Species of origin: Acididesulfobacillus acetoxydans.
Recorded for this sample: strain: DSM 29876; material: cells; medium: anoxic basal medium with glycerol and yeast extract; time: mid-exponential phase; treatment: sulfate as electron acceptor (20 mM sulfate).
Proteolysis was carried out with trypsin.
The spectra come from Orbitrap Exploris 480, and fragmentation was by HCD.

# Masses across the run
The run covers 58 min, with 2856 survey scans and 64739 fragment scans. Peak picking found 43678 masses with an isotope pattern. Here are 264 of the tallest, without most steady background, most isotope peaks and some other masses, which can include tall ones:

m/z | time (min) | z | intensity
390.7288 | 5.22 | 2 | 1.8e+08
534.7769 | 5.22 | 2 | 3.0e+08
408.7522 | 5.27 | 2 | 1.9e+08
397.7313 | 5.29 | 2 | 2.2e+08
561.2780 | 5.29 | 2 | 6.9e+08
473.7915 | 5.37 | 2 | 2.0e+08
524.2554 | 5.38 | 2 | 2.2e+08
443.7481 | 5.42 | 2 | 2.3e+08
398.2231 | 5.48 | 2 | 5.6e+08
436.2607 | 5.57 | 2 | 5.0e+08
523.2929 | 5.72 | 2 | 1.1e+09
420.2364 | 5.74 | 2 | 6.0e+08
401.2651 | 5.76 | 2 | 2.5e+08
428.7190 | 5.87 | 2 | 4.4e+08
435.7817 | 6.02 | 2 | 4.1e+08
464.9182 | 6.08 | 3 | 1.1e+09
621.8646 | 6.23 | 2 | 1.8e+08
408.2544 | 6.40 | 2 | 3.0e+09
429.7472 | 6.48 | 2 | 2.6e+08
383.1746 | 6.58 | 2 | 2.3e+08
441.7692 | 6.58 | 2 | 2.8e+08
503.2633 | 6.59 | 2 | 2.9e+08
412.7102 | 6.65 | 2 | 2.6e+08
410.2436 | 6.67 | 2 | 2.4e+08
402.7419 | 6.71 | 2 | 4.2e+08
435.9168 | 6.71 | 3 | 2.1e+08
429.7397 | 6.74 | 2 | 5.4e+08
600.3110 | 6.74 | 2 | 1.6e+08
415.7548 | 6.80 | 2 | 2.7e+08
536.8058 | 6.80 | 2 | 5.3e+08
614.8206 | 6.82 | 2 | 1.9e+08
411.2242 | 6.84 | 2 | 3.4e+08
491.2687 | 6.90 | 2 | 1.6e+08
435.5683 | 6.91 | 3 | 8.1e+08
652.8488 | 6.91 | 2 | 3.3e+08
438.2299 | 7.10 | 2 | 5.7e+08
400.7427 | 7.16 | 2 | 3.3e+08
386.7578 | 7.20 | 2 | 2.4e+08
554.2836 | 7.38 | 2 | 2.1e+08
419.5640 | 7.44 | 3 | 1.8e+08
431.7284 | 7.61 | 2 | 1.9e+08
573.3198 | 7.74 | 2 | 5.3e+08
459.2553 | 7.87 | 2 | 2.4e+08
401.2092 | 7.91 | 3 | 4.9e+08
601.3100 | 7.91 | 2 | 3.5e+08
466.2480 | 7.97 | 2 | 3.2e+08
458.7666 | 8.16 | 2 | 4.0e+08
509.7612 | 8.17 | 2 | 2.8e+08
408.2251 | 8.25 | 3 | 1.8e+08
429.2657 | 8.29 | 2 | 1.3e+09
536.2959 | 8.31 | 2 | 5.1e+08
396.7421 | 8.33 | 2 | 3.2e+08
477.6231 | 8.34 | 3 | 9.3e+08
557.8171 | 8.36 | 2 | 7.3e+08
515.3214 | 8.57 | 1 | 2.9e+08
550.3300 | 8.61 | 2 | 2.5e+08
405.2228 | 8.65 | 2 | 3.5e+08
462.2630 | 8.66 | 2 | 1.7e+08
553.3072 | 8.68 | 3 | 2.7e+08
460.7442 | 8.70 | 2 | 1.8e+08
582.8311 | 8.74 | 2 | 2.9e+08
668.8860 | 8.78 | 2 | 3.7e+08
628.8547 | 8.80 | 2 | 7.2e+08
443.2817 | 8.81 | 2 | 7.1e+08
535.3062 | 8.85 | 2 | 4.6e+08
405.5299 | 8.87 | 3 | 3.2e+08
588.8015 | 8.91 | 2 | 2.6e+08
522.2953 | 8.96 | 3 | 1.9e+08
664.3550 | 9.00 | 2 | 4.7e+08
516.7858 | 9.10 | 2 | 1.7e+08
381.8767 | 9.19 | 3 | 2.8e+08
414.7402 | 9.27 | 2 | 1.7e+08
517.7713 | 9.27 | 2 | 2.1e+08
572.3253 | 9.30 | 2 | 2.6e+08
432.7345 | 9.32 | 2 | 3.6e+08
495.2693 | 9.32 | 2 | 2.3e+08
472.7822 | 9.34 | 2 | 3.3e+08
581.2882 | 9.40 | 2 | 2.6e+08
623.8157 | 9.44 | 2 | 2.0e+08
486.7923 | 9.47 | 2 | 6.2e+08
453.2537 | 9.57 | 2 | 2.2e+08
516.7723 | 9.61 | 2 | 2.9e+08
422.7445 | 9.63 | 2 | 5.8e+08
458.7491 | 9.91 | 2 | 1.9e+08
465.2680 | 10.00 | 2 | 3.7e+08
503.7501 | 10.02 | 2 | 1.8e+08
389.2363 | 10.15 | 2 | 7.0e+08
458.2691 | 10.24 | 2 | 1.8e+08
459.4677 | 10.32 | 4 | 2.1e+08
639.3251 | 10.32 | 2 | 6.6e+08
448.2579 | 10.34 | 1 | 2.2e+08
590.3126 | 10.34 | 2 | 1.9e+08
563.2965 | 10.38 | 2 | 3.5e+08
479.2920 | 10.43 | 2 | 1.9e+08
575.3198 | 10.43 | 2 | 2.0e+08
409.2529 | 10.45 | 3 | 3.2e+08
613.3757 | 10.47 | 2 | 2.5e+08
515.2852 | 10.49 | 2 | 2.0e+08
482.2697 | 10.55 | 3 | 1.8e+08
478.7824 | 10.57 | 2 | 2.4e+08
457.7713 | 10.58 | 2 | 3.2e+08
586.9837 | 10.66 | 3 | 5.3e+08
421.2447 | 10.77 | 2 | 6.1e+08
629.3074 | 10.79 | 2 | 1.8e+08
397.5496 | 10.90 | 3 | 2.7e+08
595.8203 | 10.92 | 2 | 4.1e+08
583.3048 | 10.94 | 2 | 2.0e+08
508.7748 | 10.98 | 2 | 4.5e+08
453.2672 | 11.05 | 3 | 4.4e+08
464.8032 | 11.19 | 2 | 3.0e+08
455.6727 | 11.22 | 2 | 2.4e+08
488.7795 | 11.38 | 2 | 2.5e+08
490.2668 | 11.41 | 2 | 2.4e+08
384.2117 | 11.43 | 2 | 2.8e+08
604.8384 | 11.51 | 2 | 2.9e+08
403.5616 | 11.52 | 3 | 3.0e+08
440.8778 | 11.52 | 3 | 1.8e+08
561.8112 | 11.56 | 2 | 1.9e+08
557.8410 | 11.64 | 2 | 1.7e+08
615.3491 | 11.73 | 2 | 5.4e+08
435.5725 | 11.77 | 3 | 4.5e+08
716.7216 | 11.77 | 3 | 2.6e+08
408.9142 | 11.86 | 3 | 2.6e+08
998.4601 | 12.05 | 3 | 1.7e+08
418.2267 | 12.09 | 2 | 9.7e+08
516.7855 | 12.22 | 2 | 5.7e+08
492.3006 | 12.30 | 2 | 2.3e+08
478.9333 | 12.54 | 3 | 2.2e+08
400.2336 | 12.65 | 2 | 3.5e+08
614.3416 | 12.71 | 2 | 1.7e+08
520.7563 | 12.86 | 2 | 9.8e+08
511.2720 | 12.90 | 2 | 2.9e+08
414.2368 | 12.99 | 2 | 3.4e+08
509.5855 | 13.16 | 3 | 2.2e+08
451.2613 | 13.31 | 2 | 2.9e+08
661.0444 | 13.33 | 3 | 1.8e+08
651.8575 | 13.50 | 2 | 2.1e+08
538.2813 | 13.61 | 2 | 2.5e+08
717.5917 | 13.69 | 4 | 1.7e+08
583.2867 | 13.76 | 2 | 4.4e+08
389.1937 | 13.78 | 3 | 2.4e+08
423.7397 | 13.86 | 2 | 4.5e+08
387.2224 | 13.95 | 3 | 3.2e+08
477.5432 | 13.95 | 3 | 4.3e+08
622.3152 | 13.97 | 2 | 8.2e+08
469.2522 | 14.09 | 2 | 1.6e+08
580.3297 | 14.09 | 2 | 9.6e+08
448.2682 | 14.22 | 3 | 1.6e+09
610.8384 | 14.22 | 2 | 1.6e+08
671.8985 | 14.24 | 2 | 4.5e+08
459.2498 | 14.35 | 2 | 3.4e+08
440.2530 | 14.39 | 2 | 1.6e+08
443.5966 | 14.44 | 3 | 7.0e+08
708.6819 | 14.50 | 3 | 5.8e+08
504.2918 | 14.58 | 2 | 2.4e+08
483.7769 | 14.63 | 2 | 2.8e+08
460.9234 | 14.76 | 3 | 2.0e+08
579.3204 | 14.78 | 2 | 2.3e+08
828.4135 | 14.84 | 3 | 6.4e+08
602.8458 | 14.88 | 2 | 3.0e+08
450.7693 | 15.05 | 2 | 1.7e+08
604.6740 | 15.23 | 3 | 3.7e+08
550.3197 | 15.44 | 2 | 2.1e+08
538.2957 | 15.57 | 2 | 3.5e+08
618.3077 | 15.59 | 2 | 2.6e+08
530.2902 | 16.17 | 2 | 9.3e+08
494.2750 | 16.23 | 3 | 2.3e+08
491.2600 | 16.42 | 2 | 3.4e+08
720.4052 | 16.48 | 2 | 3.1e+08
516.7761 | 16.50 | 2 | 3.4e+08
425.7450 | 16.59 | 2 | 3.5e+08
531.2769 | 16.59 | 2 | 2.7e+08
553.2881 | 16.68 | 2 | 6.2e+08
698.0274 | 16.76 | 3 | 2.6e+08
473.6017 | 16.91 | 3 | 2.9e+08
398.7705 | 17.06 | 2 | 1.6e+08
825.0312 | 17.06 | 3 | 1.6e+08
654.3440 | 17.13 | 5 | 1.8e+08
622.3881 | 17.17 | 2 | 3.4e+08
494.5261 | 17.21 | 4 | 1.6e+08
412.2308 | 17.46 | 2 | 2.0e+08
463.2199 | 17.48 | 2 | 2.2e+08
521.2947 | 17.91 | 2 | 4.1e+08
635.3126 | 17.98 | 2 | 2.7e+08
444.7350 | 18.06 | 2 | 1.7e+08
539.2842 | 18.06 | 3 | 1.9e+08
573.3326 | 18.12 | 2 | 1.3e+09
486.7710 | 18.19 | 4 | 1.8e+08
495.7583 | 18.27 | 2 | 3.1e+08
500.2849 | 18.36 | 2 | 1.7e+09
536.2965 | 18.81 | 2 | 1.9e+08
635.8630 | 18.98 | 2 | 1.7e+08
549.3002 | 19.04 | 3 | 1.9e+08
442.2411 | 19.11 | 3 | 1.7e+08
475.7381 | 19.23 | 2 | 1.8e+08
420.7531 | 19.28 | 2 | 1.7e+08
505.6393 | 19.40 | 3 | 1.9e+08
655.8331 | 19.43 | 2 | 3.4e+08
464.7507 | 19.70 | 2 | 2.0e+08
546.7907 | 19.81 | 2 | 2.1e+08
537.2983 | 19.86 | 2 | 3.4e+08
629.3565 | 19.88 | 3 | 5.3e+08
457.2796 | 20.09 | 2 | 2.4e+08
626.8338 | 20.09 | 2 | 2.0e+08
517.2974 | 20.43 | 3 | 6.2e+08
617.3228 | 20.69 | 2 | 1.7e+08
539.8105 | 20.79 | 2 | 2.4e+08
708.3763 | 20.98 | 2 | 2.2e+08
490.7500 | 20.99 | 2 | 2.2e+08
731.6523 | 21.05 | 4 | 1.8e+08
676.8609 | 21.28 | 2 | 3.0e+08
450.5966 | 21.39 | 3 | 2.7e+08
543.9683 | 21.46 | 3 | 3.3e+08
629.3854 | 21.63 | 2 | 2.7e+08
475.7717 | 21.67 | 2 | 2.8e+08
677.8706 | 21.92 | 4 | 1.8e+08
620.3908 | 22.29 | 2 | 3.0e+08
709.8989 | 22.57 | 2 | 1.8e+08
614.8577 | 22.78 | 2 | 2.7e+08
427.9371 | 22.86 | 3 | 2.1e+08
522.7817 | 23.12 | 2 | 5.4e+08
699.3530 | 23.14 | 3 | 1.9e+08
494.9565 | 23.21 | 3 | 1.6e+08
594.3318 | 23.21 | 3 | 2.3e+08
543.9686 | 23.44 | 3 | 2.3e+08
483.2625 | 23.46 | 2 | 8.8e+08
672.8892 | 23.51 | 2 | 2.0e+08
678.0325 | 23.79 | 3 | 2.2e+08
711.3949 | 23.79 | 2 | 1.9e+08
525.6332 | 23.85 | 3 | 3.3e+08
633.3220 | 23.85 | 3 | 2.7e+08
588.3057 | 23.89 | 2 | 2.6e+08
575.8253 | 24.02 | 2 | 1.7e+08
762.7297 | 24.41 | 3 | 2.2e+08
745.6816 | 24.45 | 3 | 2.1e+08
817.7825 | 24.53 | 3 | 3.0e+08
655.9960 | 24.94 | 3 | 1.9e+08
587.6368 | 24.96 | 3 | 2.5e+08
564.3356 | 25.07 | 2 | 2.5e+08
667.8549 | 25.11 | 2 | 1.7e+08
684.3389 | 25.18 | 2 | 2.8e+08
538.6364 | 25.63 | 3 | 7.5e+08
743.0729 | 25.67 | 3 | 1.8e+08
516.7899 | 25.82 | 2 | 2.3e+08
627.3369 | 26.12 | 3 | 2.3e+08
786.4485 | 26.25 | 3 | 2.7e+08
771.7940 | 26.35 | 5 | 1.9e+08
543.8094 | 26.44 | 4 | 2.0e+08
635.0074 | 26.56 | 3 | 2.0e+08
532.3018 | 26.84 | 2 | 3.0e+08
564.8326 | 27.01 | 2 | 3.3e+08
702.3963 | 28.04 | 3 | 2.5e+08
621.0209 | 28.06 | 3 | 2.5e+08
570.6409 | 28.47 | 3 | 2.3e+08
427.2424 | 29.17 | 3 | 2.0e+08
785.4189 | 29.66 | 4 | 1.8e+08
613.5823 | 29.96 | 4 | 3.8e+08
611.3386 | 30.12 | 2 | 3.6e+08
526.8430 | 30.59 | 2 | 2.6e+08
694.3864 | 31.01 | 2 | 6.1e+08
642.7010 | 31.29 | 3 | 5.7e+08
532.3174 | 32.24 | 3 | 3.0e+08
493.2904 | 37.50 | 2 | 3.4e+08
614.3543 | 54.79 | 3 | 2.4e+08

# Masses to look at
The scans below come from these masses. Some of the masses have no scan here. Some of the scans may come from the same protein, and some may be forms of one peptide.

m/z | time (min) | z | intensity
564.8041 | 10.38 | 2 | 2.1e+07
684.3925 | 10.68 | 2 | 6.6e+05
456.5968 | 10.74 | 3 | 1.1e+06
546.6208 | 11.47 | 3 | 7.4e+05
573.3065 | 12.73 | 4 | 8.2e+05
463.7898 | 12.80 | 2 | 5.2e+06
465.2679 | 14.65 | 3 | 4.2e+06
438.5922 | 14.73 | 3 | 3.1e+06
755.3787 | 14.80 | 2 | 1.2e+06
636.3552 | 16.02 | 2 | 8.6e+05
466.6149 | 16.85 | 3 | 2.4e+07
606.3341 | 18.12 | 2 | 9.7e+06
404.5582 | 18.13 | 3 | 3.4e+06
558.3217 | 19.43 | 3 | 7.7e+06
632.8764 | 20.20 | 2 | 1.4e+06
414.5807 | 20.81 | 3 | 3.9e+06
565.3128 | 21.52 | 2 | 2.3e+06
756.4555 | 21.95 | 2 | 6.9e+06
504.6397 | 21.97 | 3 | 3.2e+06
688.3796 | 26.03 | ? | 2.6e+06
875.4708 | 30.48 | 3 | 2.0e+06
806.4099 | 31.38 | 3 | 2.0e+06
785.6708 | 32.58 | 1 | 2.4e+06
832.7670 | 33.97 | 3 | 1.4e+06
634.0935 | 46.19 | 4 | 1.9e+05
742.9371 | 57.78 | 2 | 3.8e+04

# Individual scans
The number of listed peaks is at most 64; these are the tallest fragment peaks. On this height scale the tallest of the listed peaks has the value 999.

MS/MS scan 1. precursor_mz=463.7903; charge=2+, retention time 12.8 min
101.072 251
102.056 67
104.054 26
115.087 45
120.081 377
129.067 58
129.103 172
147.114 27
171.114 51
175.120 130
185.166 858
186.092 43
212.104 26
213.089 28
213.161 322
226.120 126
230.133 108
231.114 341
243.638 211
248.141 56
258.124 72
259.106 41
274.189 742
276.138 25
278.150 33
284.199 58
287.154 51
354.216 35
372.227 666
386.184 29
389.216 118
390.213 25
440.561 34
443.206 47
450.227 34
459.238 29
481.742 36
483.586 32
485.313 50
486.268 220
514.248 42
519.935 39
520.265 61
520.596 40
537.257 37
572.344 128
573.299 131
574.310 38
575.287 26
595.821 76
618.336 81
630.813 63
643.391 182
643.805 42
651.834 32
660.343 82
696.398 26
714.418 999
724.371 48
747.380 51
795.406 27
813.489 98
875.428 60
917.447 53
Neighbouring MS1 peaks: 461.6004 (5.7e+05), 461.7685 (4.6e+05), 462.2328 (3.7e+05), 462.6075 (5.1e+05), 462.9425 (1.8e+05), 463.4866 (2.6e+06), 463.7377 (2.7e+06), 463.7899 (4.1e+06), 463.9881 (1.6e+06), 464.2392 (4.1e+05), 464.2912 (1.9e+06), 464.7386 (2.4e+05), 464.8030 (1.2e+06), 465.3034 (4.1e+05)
Ion assignments: 147.11 = y1, 372.23 = y3, 485.31 = y4, 572.34 = y5, 714.42 = y7, 813.49 = y8, 213.16 = b2, 284.20 = b3, 129.10 = y1-H2O, 354.22 = y3-H2O, 185.17 = a2, 101.07 = Imm-Q
First choice: LVAASLPQK
P(correct): 0.99

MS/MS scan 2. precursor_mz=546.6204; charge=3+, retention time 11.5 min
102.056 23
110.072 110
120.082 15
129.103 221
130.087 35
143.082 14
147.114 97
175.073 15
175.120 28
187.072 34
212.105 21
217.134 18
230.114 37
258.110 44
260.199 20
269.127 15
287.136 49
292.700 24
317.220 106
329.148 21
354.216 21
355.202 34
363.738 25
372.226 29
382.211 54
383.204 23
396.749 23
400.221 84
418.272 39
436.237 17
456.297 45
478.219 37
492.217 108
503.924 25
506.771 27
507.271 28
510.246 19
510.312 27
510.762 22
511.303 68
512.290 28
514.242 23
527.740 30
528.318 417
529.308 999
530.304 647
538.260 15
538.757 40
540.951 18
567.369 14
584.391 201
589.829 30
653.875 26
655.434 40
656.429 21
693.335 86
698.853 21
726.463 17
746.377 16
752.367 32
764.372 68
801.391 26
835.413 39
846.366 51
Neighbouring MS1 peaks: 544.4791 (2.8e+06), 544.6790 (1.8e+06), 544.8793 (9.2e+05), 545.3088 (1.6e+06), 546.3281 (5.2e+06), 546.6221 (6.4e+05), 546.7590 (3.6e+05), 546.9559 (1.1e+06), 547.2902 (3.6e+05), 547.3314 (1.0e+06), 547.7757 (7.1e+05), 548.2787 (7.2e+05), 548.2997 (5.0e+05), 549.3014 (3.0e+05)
Ion assignments: 147.11 = y1, 584.39 = y5, 292.70 = y5 2+, 655.43 = y6, 396.75 = y7 2+, 589.83 = y10 2+, 653.88 = y11 2+, 846.37 = b7, 492.22 = b8 2+, 527.74 = b9 2+, 746.38 = b13 2+, 129.10 = y1-H2O, 130.09 = y1-NH3, 567.37 = y5-NH3, 175.07 = a2, 540.95 = parent-NH3 3+, 102.06 = Imm-E, 110.07 = Imm-H
First choice: DSEKAWEHAPAIRK
P(correct): 0.90
Likely also present: GEAAAGEAGFGR [z=2] - 175.12 = y1, 187.07 = b2, 258.11 = b3, 329.15 = b4, 507.27 = y5, 693.34 = y7, 764.37 = y8, 835.41 = y9

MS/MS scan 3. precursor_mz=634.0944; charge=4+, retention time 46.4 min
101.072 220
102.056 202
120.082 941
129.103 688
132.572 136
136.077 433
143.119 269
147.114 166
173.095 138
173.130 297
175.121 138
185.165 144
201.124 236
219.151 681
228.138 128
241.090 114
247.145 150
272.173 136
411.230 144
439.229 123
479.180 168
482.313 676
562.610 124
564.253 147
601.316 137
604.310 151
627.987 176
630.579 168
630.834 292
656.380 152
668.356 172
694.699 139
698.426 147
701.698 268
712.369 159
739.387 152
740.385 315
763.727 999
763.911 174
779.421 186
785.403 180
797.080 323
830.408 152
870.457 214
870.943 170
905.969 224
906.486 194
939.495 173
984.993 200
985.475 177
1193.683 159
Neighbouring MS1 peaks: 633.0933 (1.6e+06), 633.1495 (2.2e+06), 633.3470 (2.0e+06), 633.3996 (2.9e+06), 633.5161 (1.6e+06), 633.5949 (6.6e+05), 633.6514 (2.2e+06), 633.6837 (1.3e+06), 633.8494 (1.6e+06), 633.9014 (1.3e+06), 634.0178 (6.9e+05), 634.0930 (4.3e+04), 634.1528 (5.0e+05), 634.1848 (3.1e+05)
Ion assignments: no ion series assigned
First choice: none found

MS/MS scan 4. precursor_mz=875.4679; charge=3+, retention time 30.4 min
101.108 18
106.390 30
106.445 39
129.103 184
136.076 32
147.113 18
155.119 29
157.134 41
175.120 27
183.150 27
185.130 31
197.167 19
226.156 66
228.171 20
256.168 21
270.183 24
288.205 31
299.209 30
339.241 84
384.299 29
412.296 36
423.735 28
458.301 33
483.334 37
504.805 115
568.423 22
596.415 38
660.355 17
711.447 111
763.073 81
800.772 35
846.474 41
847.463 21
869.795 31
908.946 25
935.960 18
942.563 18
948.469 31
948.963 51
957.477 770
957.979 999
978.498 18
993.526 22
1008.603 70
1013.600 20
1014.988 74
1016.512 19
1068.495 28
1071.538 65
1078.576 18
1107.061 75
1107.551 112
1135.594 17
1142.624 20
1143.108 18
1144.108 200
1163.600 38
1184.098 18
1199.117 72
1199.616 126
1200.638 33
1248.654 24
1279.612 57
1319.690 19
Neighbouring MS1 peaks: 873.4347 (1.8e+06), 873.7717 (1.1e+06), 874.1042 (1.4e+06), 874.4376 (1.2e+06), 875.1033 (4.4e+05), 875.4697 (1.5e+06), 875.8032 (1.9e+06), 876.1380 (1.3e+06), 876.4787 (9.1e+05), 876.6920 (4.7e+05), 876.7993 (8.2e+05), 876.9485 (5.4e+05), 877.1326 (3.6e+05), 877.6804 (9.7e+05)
Ion assignments: 175.12 = y1, 846.47 = y6, 423.74 = y6 2+, 908.95 = y15 2+, 957.48 = y16 2+, 1014.99 = y17 2+, 1071.54 = y18 2+, 1107.06 = y19 2+, 1163.60 = y20 2+, 1199.12 = y21 2+, 1248.65 = y22 2+, 228.17 = b2, 299.21 = b3, 412.30 = b4, 483.33 = b5, 596.42 = b6, 711.45 = b7, 948.47 = y16-H2O 2+, 948.96 = y16-NH3 2+, 101.11 = a1, 384.30 = a4, 568.42 = a6, 869.80 = parent-NH3 3+, 256.17 = ALA internal, 957.98 = y16 2+ isotope, 1199.62 = y21 2+ isotope
First choice: KVALALDPPTVEEQTADWERLSR
P(correct): 0.90

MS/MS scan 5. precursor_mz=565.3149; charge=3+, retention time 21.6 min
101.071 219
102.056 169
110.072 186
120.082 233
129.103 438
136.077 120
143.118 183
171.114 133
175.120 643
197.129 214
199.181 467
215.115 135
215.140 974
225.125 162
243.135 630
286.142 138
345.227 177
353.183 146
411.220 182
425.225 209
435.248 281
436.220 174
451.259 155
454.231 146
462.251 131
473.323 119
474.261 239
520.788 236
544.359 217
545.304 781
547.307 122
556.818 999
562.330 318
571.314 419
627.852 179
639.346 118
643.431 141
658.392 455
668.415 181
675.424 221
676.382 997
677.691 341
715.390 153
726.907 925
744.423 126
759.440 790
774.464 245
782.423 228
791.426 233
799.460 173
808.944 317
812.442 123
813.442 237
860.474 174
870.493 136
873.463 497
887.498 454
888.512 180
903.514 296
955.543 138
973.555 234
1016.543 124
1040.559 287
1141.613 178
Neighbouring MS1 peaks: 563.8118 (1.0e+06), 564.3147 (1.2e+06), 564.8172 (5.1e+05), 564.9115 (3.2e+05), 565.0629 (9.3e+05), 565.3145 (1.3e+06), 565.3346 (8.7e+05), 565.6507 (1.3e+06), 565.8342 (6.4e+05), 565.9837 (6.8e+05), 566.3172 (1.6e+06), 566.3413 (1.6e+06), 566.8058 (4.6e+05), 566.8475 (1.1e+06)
Ion assignments: no ion series assigned
First choice: unidentified

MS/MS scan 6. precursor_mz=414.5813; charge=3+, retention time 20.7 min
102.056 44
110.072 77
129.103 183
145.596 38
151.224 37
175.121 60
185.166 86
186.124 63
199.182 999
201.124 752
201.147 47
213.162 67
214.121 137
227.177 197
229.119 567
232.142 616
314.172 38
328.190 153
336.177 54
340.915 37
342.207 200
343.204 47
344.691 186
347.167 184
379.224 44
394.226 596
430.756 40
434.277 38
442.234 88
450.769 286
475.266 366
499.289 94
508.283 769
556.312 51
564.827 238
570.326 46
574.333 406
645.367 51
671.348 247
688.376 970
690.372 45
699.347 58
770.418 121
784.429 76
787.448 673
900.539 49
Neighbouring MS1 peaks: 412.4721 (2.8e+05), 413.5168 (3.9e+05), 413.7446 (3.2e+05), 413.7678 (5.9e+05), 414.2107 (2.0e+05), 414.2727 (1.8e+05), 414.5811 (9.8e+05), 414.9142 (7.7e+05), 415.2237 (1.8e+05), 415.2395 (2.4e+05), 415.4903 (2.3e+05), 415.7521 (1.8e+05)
Ion assignments: 175.12 = y1, 232.14 = y2, 347.17 = y3, 475.27 = y4, 574.33 = y5, 688.38 = y6, 344.69 = y6 2+, 787.45 = y7, 394.23 = y7 2+, 900.54 = y8, 450.77 = y8 2+, 508.28 = y9 2+, 564.83 = y10 2+, 227.18 = b2, 342.21 = b3, 671.35 = y6-NH3, 336.18 = y6-NH3 2+, 770.42 = y7-NH3, 556.31 = y10-NH3 2+, 199.18 = a2, 185.17 = IV-CO internal, 186.12 = VN-CO internal, 201.12 = LD-CO internal, 213.16 = IV internal, 214.12 = VN internal, 229.12 = LD internal, 328.19 = DIV internal, 442.23 = DIVN internal
First choice: LLDIVNVKDGR
P(correct): 0.99

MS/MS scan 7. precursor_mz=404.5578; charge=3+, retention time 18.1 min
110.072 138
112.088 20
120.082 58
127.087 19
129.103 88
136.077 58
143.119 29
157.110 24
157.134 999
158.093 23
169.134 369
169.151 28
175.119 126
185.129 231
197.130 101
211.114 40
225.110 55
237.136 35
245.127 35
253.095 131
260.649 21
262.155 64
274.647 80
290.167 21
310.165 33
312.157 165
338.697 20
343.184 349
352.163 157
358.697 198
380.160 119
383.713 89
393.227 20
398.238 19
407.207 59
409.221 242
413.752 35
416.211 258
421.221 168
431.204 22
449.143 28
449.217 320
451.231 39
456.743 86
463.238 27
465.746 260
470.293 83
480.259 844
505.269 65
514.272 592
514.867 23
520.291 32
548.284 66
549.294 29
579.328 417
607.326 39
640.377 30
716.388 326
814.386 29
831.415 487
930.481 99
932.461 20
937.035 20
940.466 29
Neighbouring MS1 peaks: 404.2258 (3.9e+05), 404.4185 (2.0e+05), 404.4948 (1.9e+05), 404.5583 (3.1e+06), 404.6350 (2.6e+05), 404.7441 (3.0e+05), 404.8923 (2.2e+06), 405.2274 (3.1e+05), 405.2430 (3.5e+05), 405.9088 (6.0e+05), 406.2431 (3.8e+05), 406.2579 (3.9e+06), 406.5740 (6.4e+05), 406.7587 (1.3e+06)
Ion assignments: 175.12 = y1, 262.16 = y2, 409.22 = y3, 480.26 = y4, 579.33 = y5, 290.17 = y5 2+, 716.39 = y6, 358.70 = y6 2+, 831.42 = y7, 416.21 = y7 2+, 930.48 = y8, 465.75 = y8 2+, 514.27 = y9 2+, 343.18 = y9 3+, 185.13 = b2, 157.11 = y1-H2O, 158.09 = y1-NH3, 245.13 = y2-NH3, 814.39 = y7-NH3, 407.21 = y7-H2O 2+, 456.74 = y8-H2O 2+, 505.27 = y9-H2O 2+, 157.13 = a2, 169.13 = PV-CO internal, 197.13 = PV internal, 237.14 = HV internal, 253.10 = DH internal, 312.16 = PVD internal, 352.16 = VDH internal, 449.22 = PVDH internal, 451.23 = VDHV internal, 548.28 = PVDHV internal, 110.07 = Imm-H, 112.09 = Imm-R-NH3, 120.08 = Imm-F
First choice: ALPVDHVAFSR
P(correct): 0.99

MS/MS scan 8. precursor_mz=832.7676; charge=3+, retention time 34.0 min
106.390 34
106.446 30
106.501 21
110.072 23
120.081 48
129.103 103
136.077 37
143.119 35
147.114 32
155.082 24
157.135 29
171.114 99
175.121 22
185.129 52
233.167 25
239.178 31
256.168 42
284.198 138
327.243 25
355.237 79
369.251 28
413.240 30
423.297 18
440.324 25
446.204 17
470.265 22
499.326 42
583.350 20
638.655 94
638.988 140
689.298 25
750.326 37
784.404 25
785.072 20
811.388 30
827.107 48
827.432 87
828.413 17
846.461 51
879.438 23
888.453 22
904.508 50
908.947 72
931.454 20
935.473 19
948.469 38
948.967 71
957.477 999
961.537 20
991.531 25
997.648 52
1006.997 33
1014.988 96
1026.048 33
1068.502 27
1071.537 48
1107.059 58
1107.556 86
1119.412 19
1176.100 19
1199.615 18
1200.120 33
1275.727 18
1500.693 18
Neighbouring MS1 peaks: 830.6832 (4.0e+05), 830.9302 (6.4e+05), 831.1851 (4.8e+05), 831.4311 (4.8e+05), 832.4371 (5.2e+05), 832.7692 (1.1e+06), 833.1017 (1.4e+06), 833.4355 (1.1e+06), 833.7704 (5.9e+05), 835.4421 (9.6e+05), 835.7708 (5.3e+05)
Relative to scan 4, this peptide measures about 128.10 Da lighter. Recurring here: that scan's y1, y6, y15 2+, y16 2+, y17 2+, y18 2+ and y19 2+. Moved by the same mass: scan 4's b3 to 171.11 (b2 here), b4 to 284.20 (b3 here), b5 to 355.24 (b4 here), b7 to 583.35 (b6 here).
Ion assignments: 175.12 = y1, 846.46 = y6, 908.95 = y15 2+, 957.48 = y16 2+, 1014.99 = y17 2+, 1071.54 = y18 2+, 1107.06 = y19 2+, 171.11 = b2, 284.20 = b3, 355.24 = b4, 583.35 = b6, 948.47 = y16-H2O 2+, 948.97 = y16-NH3 2+, 143.12 = a2, 327.24 = a4, 827.11 = parent-NH3 3+, 157.14 = AL-CO internal, 185.13 = AL internal, 256.17 = ALA internal, 369.25 = ALAL internal, 413.24 = LALD internal, 1107.56 = y19 2+ isotope
First choice: VALALDPPTVEEQTADWERLSR
P(correct): 0.90

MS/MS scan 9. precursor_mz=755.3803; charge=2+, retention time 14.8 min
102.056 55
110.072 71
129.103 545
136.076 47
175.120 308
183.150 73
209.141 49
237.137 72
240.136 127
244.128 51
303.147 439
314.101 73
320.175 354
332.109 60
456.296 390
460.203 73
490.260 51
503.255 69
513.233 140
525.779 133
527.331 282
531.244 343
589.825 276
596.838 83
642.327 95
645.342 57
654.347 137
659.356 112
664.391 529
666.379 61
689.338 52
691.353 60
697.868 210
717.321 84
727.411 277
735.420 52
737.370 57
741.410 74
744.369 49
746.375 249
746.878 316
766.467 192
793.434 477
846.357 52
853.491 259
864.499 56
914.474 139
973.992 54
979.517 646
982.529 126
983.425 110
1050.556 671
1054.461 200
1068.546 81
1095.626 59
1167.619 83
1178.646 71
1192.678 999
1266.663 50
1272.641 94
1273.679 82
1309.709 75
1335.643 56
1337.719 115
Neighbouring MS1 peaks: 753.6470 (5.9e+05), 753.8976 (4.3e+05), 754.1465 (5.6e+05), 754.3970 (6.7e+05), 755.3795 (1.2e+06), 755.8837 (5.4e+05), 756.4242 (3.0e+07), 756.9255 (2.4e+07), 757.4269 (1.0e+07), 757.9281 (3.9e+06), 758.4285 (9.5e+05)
Compared with scan 2, the neutral mass is about 128.09 Da lighter. The peaks in common include scan 2's b7. Moved by the same mass, divided by the ion's charge: that scan's y5 to 456.30 (y4 here), y6 to 527.33 (y5 here), y10 2+ to 525.78 (y9 2+ here), y11 2+ to 589.83 (y10 2+ here).
Ion assignments: 175.12 = y1, 456.30 = y4, 527.33 = y5, 664.39 = y6, 793.43 = y7, 979.52 = y8, 490.26 = y8 2+, 1050.56 = y9, 525.78 = y9 2+, 1178.65 = y10, 589.83 = y10 2+, 654.35 = y11 2+, 697.87 = y12 2+, 332.11 = b3, 460.20 = b4, 531.24 = b5, 717.32 = b6, 846.36 = b7, 983.43 = b8, 1054.46 = b9, 1335.64 = b12, 645.34 = y11-H2O 2+, 314.10 = b3-H2O, 513.23 = b5-H2O, 746.38 = parent-H2O 2+, 240.14 = APA internal, 102.06 = Imm-E, 110.07 = Imm-H, 746.88 = parent-H2O 2+ isotope
First choice: DSEKAWEHAPAIR
P(correct): 0.99

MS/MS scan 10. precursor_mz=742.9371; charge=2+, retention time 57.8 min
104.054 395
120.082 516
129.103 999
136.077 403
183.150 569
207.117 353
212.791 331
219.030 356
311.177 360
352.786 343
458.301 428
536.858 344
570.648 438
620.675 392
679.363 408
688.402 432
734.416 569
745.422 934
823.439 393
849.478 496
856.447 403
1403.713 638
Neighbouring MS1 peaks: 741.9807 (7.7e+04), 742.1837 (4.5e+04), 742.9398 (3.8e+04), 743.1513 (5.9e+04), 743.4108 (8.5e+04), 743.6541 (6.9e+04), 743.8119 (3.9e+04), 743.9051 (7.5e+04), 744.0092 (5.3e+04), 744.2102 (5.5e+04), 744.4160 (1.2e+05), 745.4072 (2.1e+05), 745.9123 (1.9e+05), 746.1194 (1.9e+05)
Ion assignments: 458.30 = y4, 734.42 = parent-NH3 2+, 104.05 = Imm-M
First choice: KNTLTMAPGLGLLR
P(correct): 0.60

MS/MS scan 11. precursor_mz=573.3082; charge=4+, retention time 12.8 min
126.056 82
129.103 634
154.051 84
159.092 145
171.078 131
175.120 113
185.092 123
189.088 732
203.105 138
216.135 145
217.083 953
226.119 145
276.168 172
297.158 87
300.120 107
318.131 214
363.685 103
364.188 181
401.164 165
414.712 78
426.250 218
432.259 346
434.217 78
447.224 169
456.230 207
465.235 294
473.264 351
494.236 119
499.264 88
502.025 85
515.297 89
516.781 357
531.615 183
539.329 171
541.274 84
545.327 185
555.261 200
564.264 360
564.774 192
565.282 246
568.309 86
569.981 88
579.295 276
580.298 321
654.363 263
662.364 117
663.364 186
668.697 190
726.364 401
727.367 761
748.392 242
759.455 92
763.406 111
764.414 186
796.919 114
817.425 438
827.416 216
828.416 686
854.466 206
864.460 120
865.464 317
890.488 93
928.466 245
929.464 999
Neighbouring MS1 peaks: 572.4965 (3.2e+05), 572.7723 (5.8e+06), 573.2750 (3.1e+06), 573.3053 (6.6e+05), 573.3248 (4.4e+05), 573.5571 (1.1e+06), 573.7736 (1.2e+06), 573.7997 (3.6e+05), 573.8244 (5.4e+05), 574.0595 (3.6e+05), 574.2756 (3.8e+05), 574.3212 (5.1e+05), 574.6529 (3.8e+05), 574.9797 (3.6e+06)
Ion assignments: 759.46 = y6, 854.47 = y15 2+, 569.98 = y15 3+, 668.70 = y18 3+, 129.10 = y1-H2O, 796.92 = y14-H2O 2+, 494.24 = b5-H2O, 565.28 = b6-H2O, 159.09 = Imm-W
First choice: QSAPQAPVEKHDTAAWANIKK
P(correct): 0.60
Likely also present: SETTFM(ox)GVTR [z=2] - 175.12 = y1, 217.08 = b2, 276.17 = y2, 318.13 = b3, 432.26 = y4, 579.30 = y5, 726.36 = y6

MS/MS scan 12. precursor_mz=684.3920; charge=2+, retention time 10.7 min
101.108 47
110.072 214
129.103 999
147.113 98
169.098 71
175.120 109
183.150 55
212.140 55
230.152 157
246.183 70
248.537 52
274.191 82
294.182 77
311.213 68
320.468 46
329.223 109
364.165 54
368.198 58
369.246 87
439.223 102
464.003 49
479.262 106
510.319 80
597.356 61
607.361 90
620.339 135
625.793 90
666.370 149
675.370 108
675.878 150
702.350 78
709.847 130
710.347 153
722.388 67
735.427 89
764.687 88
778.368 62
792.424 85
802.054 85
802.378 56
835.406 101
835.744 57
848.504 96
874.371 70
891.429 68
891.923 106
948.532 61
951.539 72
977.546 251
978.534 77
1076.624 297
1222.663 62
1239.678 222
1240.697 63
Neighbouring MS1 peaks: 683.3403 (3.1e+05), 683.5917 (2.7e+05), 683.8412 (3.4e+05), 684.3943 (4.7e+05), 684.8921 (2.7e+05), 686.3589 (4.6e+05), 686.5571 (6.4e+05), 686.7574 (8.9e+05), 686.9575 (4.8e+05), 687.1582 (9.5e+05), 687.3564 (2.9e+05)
Ion assignments: 147.11 = y1, 294.18 = y2, 479.26 = y4, 607.36 = y5, 848.50 = y7, 977.55 = y8, 1076.62 = y9, 1239.68 = y10, 620.34 = y10 2+, 129.10 = y1-H2O, 1222.66 = y10-NH3, 101.11 = a1, 675.88 = parent-NH3 2+
First choice: KYVEIQKGQFK
P(correct): 0.99

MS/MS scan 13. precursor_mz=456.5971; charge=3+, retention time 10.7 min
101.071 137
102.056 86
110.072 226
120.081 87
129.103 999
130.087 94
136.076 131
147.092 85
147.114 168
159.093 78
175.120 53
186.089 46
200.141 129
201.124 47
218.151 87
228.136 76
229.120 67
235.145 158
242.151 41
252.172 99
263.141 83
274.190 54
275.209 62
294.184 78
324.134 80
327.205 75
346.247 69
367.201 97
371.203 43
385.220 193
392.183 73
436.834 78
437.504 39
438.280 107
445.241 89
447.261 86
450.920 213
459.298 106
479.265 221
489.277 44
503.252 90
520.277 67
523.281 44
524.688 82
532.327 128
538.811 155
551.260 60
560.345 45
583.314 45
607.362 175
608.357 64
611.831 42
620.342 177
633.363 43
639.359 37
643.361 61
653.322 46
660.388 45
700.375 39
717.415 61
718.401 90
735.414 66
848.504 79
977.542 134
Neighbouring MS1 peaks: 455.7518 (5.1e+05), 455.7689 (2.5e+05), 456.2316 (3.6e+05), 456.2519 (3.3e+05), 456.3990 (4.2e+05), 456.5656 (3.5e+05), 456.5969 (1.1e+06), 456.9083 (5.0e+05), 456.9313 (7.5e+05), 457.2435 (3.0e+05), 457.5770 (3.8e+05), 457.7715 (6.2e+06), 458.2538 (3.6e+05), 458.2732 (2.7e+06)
Same neutral mass as scan 12, at another charge and at about the same time. Recurring here: scan 12's y1, y2, y4, y5, y7, y8 and y10 2+.
Ion assignments: 147.11 = y1, 294.18 = y2, 479.27 = y4, 607.36 = y5, 735.41 = y6, 848.50 = y7, 977.54 = y8, 489.28 = y8 2+, 538.81 = y9 2+, 620.34 = y10 2+, 520.28 = b4, 633.36 = b5, 129.10 = y1-H2O, 130.09 = y1-NH3, 718.40 = y6-NH3, 611.83 = y10-NH3 2+, 503.25 = b4-NH3, 450.92 = parent-NH3 3+, 392.18 = YVE internal, 101.07 = Imm-Q, 102.06 = Imm-E, 120.08 = Imm-F, 136.08 = Imm-Y
First choice: KYVEIQKGQFK
P(correct): 0.99

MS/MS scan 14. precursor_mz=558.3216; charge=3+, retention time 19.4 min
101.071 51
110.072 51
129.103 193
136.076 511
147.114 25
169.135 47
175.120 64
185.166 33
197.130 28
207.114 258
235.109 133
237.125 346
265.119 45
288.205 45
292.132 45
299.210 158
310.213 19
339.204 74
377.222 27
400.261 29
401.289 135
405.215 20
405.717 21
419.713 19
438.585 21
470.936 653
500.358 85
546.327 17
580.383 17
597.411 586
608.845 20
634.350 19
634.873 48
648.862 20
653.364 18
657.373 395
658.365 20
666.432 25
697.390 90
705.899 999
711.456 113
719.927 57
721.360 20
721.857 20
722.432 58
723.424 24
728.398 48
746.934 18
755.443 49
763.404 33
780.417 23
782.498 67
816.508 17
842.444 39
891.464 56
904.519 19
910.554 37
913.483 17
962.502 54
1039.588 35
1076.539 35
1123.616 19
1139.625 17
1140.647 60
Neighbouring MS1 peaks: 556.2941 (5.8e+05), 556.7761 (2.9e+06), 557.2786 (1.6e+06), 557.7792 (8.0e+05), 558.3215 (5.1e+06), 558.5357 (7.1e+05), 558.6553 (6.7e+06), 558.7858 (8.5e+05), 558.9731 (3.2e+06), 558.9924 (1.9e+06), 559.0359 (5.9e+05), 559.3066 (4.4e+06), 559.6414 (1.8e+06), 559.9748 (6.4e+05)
Ion assignments: 175.12 = y1, 288.21 = y2, 401.29 = y3, 500.36 = y4, 597.41 = y5, 299.21 = y5 2+, 711.46 = y6, 782.50 = y7, 910.55 = y8, 1039.59 = y9, 1140.65 = y10, 634.87 = y11 2+, 719.93 = y13 2+, 755.44 = y14 2+, 235.11 = b2, 292.13 = b3, 405.22 = b4, 763.40 = b7, 891.46 = b8, 962.50 = b9, 1076.54 = b10, 580.38 = y5-NH3, 1123.62 = y10-NH3, 746.93 = y14-NH3 2+, 207.11 = a2, 377.22 = a4, 169.14 = PV-CO internal, 197.13 = PV internal, 310.21 = PVI internal, 400.26 = GLKT internal, 101.07 = Imm-Q, 136.08 = Imm-Y
First choice: YAGLKTEQANPVILR
P(correct): 0.99

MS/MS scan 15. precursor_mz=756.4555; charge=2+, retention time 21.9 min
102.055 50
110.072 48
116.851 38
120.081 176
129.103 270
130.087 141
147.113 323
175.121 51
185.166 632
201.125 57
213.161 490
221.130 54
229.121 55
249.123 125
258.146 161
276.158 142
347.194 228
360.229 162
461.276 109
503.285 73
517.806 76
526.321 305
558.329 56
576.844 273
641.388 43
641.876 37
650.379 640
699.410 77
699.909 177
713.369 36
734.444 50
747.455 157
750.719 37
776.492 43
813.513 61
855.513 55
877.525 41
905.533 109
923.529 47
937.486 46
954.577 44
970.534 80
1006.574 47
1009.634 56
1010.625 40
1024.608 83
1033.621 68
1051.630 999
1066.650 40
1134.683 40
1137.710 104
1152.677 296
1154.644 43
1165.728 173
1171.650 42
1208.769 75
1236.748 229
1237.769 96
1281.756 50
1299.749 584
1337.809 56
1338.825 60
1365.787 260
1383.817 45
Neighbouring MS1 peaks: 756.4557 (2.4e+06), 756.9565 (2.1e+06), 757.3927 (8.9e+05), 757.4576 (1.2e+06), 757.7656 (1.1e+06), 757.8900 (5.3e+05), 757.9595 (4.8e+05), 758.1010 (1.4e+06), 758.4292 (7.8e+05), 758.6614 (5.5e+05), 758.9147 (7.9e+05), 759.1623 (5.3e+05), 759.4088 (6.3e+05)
Ion assignments: 147.11 = y1, 276.16 = y2, 347.19 = y3, 503.29 = y5, 699.41 = y7, 855.51 = y8, 954.58 = y9, 1051.63 = y10, 526.32 = y10 2+, 1152.68 = y11, 576.84 = y11 2+, 1299.75 = y12, 650.38 = y12 2+, 699.91 = y13 2+, 213.16 = b2, 360.23 = b3, 461.28 = b4, 558.33 = b5, 813.51 = b7, 1009.63 = b9, 1066.65 = b10, 1165.73 = b11, 1236.75 = b12, 1365.79 = b13, 129.10 = y1-H2O, 130.09 = y1-NH3, 258.15 = y2-H2O, 1033.62 = y10-H2O, 517.81 = y10-NH3 2+, 1134.68 = y11-H2O, 1281.76 = y12-H2O, 641.88 = y12-NH3 2+, 185.17 = a2, 1337.81 = a13, 747.46 = parent-H2O 2+, 221.13 = FT-CO internal, 249.12 = FT internal, 102.06 = Imm-E, 120.08 = Imm-F
First choice: LVFTPVRPVGVAEK
P(correct): 0.99

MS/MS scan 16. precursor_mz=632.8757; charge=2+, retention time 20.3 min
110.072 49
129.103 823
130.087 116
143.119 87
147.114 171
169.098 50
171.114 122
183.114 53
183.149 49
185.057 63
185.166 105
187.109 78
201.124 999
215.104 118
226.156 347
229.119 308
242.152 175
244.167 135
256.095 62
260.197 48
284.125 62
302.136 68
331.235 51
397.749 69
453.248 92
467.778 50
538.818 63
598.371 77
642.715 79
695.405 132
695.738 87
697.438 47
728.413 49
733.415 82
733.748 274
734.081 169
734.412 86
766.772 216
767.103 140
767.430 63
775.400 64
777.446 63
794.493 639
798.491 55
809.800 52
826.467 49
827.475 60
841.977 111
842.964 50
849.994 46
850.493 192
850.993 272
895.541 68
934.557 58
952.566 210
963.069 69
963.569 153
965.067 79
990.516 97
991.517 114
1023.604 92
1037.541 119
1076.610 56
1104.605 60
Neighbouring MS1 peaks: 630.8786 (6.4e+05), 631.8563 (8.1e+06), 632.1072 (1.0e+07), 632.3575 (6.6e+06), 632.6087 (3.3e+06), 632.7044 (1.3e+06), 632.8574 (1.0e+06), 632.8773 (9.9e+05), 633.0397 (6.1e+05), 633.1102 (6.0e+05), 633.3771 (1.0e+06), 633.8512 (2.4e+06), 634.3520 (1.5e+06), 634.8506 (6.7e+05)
Ion assignments: 598.37 = y5, 697.44 = y6, 794.49 = y7, 397.75 = y7 2+, 895.54 = y8, 952.57 = y9, 1023.60 = y10, 171.11 = b2, 242.15 = b3, 934.56 = y9-H2O, 467.78 = y9-H2O 2+, 538.82 = y11-H2O 2+, 453.25 = b6-H2O, 143.12 = a2
First choice: GLAAGTPVVINPR
P(correct): 0.99

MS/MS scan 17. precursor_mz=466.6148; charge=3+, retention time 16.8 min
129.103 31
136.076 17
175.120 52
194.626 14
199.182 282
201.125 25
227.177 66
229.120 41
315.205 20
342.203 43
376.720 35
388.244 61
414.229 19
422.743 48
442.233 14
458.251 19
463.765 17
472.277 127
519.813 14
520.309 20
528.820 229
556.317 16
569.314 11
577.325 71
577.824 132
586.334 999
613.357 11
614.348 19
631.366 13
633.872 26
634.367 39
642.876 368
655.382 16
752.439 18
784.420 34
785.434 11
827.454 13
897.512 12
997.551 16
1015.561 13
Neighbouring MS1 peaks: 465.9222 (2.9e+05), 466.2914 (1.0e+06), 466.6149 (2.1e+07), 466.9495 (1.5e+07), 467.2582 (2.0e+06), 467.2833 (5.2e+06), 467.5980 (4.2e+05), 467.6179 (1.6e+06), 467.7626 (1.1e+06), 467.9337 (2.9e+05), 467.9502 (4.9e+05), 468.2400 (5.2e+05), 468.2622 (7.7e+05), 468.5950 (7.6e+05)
Relative to scan 6, the neutral mass is about 156.10 Da heavier. Recurring here: that scan's b2, b3 and y1. Moved by the same mass, divided by the ion's charge: scan 6's y2 to 388.24 (y3 here), y4 to 631.37 (y5 here), y6 2+ to 422.74 (y7 2+ here), y7 2+ to 472.28 (y8 2+ here), y8 2+ to 528.82 (y9 2+ here).
Ion assignments: 175.12 = y1, 388.24 = y3, 194.63 = y3 2+, 631.37 = y5, 422.74 = y7 2+, 472.28 = y8 2+, 528.82 = y9 2+, 586.33 = y10 2+, 642.88 = y11 2+, 227.18 = b2, 342.20 = b3, 613.36 = y5-H2O, 827.45 = y7-NH3, 414.23 = y7-NH3 2+, 463.77 = y8-NH3 2+, 519.81 = y9-H2O 2+, 520.31 = y9-NH3 2+, 577.33 = y10-H2O 2+, 577.82 = y10-NH3 2+, 633.87 = y11-H2O 2+, 634.37 = y11-NH3 2+, 199.18 = a2, 201.13 = LD-CO internal, 229.12 = LD internal, 442.23 = DIVN internal
First choice: LLDIVNVKDGRR
P(correct): 0.99

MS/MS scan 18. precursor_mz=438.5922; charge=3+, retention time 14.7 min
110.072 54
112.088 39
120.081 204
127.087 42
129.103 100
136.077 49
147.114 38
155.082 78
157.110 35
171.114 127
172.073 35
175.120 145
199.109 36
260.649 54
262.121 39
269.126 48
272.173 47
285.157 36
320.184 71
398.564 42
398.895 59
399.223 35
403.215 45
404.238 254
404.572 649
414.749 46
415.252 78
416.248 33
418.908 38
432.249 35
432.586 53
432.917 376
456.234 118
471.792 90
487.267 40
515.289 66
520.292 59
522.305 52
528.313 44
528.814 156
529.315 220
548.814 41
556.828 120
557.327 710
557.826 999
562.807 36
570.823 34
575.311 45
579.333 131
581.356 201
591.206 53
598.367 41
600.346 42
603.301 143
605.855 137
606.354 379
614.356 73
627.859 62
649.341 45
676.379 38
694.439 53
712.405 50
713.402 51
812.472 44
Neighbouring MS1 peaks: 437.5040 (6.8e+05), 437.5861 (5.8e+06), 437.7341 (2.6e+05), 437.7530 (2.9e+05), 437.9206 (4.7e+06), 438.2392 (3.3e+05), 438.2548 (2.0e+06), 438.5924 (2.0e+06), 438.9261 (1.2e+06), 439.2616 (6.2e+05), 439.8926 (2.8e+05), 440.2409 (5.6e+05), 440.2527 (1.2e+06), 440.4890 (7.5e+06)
Ion assignments: 175.12 = y1, 272.17 = y2, 522.31 = y9 2+, 579.33 = y10 2+, 456.23 = b4, 603.30 = b5, 157.11 = y1-H2O, 581.36 = y5-NH3, 694.44 = y6-NH3, 570.82 = y10-NH3 2+, 575.31 = a5, 432.59 = parent-H2O 3+, 432.92 = parent-NH3 3+, 112.09 = Imm-R-NH3, 120.08 = Imm-F
First choice: RNQGFLGIRPR
P(correct): 0.99

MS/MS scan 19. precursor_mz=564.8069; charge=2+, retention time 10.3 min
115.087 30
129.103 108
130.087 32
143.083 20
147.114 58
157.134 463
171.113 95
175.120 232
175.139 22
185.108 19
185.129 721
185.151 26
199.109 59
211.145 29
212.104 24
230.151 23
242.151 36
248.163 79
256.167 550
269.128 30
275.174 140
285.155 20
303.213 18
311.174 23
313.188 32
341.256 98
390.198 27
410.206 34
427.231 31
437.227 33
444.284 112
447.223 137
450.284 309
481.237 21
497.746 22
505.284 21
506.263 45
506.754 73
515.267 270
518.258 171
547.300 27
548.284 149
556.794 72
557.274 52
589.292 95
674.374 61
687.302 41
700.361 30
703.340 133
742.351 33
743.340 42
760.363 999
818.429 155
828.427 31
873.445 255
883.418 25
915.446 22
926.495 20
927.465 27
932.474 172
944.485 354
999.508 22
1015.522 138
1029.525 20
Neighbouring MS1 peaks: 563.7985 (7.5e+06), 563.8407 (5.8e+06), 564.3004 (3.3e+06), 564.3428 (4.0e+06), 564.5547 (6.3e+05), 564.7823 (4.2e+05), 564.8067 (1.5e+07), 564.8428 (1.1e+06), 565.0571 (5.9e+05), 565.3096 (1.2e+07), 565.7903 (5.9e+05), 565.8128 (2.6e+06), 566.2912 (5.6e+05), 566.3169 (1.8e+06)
Ion assignments: 147.11 = y1, 275.17 = y3, 390.20 = y4, 447.22 = y5, 518.26 = y6, 589.29 = y7, 703.34 = y8, 760.36 = y9, 873.45 = y10, 437.23 = y10 2+, 944.49 = y11, 1015.52 = y12, 185.13 = b2, 256.17 = b3, 129.10 = y1-H2O, 130.09 = y1-NH3, 742.35 = y9-H2O, 743.34 = y9-NH3, 927.47 = y11-NH3, 157.13 = a2, 115.09 = AA-CO internal, 143.08 = AA internal, 171.11 = IG internal, 242.15 = AIG internal, 285.16 = IGN internal, 313.19 = AAIG internal
First choice: IAAIGNAAGDGAK
P(correct): 0.99

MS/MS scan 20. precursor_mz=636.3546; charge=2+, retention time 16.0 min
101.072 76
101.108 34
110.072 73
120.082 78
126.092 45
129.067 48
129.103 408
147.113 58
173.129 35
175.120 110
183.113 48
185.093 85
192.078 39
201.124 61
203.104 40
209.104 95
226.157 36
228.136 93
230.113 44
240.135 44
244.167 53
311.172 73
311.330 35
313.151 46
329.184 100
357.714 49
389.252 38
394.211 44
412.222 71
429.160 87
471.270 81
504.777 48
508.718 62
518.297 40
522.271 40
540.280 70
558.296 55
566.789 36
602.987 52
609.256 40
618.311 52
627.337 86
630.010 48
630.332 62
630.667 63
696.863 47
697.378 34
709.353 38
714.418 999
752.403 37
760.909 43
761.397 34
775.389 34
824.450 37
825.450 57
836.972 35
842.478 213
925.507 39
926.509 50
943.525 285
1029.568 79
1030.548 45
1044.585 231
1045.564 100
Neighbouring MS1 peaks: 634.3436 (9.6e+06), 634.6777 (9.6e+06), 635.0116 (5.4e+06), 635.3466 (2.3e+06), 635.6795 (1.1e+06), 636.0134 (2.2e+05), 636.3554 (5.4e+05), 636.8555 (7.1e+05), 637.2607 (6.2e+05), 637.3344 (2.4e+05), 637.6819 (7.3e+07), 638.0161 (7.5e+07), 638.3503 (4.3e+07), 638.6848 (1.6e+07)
Ion assignments: 175.12 = y1, 389.25 = y3, 518.30 = y4, 714.42 = y6, 357.71 = y6 2+, 842.48 = y7, 943.53 = y8, 1044.59 = y9, 129.07 = b2, 228.14 = b3, 329.18 = b4, 558.30 = b6, 825.45 = y7-NH3, 925.51 = y8-H2O, 926.51 = y8-NH3, 311.17 = b4-H2O, 412.22 = b5-H2O, 540.28 = b6-H2O, 101.07 = a2, 173.13 = VT-CO internal, 183.11 = VT-H2O internal, 185.09 = TT-H2O internal, 201.12 = VT internal, 203.10 = TT internal, 230.11 = TQ internal
First choice: AGVTTQPVELTR
P(correct): 0.99

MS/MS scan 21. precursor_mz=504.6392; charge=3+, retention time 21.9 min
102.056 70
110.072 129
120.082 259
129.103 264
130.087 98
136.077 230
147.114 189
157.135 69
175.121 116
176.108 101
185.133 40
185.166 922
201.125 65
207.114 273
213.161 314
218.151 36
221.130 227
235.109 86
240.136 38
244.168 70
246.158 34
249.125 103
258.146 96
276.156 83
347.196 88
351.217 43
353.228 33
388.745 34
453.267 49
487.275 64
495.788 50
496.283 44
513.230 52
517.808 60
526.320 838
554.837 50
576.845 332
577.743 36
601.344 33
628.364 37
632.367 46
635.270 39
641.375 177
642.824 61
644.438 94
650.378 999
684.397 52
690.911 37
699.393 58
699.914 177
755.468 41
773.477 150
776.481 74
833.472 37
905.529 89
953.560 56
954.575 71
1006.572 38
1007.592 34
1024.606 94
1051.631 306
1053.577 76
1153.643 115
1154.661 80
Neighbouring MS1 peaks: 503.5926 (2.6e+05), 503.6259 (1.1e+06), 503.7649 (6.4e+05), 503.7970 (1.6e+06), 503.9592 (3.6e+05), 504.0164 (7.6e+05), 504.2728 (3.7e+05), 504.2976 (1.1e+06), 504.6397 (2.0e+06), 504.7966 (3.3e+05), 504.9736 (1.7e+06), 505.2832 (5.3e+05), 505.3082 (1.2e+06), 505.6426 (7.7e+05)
Same neutral mass as scan 15, in a different charge state and at about the same time. Shared peaks include that scan's y2, y3, y9, y10, y10 2+, y11 2+, y12 2+ and y13 2+.
Ion assignments: 147.11 = y1, 276.16 = y2, 347.20 = y3, 954.58 = y9, 1051.63 = y10, 526.32 = y10 2+, 576.85 = y11 2+, 650.38 = y12 2+, 699.91 = y13 2+, 213.16 = b2, 129.10 = y1-H2O, 130.09 = y1-NH3, 258.15 = y2-H2O, 517.81 = y10-NH3 2+, 641.38 = y12-H2O 2+, 690.91 = y13-H2O 2+, 185.17 = a2, 221.13 = FT-CO internal, 249.13 = FT internal, 102.06 = Imm-E, 120.08 = Imm-F
First choice: LVFTPVRPVGVAEK
P(correct): 0.99

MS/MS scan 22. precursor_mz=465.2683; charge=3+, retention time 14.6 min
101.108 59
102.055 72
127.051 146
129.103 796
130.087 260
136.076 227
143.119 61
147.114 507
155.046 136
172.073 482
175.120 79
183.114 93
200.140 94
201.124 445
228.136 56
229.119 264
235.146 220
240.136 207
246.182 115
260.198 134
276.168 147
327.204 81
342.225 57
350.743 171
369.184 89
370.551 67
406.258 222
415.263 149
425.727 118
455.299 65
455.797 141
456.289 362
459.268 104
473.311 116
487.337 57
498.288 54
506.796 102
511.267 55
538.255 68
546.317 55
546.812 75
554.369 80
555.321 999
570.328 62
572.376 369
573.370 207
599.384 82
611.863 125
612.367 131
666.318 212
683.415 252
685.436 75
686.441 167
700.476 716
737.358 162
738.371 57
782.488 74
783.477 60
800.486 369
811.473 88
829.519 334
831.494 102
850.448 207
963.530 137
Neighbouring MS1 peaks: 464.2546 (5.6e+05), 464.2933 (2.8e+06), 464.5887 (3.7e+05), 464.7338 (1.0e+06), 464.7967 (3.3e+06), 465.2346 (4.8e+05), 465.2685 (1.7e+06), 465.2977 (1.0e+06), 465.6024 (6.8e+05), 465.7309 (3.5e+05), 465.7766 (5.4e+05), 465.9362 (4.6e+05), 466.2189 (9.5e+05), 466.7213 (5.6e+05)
Ion assignments: 147.11 = y1, 260.20 = y2, 599.38 = y5, 506.80 = y8 2+, 555.32 = y9 2+, 370.55 = y9 3+, 611.86 = y10 2+, 172.07 = b2, 129.10 = y1-H2O, 130.09 = y1-NH3, 546.32 = y9-H2O 2+, 546.81 = y9-NH3 2+, 155.05 = b2-NH3, 459.27 = parent-H2O 3+, 511.27 = PQRE internal, 737.36 = PQREPE internal, 101.11 = Imm-K, 102.06 = Imm-E, 612.37 = y10 2+ isotope
First choice: GNLPQREPEILK
P(correct): 0.99

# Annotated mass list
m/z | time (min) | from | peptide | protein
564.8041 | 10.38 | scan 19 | IAAIGNAAGDGAK | 2Fe-2S ferredoxin-type iron-sulfur binding domain protein (A0A8S0X4H8)
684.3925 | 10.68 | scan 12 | KYVEIQKGQFK | ileS
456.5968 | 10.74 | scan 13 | KYVEIQKGQFK | ileS
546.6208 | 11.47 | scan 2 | DSEKAWEHAPAIRK | 2Fe-2S ferredoxin-type iron-sulfur binding domain protein (A0A8S0X4H8)
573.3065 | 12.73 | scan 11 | QSAPQAPVEKHDTAAWANIKK (uncertain) | DUF3787 domain-containing protein (A0A8S0WMB6), if the peptide is right
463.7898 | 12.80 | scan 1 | LVAASLPQK | 2Fe-2S ferredoxin-type iron-sulfur binding domain protein (A0A8S0X4H8)
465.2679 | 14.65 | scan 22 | GNLPQREPEILK | ileS
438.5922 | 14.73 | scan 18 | RNQGFLGIRPR | CorA-like Mg2+ transporter protein (A0A8S0W3W7)
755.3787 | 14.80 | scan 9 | DSEKAWEHAPAIR | 2Fe-2S ferredoxin-type iron-sulfur binding domain protein (A0A8S0X4H8)
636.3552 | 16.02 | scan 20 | AGVTTQPVELTR | 4Fe-4S ferredoxin-type, iron-sulphur binding domain protein (A0A8S0WFA1)
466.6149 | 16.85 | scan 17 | LLDIVNVKDGRR | Sporulation protein, YlmC/YmxH (A0A8S0W563)
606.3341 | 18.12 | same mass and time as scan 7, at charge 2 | ALPVDHVAFSR | 2Fe-2S ferredoxin-type iron-sulfur binding domain protein (A0A8S0X4H8)
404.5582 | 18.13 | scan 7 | ALPVDHVAFSR | 2Fe-2S ferredoxin-type iron-sulfur binding domain protein (A0A8S0X4H8)
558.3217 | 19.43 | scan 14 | YAGLKTEQANPVILR | ileS
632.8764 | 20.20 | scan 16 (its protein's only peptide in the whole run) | GLAAGTPVVINPR | Membrane-fusion protein (A0A8S0WQV0) (rests on one peptide)
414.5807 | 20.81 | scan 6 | LLDIVNVKDGR | Sporulation protein, YlmC/YmxH (A0A8S0W563)
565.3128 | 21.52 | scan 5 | not assigned | -
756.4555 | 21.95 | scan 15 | LVFTPVRPVGVAEK | 4Fe-4S ferredoxin-type, iron-sulphur binding domain protein (A0A8S0X0I1)
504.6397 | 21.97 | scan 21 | LVFTPVRPVGVAEK | 4Fe-4S ferredoxin-type, iron-sulphur binding domain protein (A0A8S0X0I1)
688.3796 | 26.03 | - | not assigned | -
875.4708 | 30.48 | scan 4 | KVALALDPPTVEEQTADWERLSR | 2Fe-2S ferredoxin-type iron-sulfur binding domain protein (A0A8S0X4H8)
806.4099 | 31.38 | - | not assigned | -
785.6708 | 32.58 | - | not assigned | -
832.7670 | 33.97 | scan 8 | VALALDPPTVEEQTADWERLSR | 2Fe-2S ferredoxin-type iron-sulfur binding domain protein (A0A8S0X4H8)
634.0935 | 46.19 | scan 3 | not assigned | -
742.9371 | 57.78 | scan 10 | KNTLTMAPGLGLLR (uncertain) | Cyanophycinase (A0A8S0Y1S4), if the peptide is right

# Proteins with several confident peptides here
- Scans 1, 2, 4, 7, 8, 9 and 19: 7 peptides of 2Fe-2S ferredoxin-type iron-sulfur binding domain protein (DEACI_1433, A0A8S0X4H8). These scans cover residues 108-163 and 556-568 of its 608 residues.
- Scans 6 and 17: 2 peptides of Sporulation protein, YlmC/YmxH (DEACI_0179, A0A8S0W563). These scans cover residues 8-19 of its 91 residues.
- Scans 12, 13, 14 and 22: 3 peptides of Isoleucine--tRNA ligase (ileS, A0A8S0W560). These scans cover residues 18-29, 131-141 and 361-375 of its 924 residues.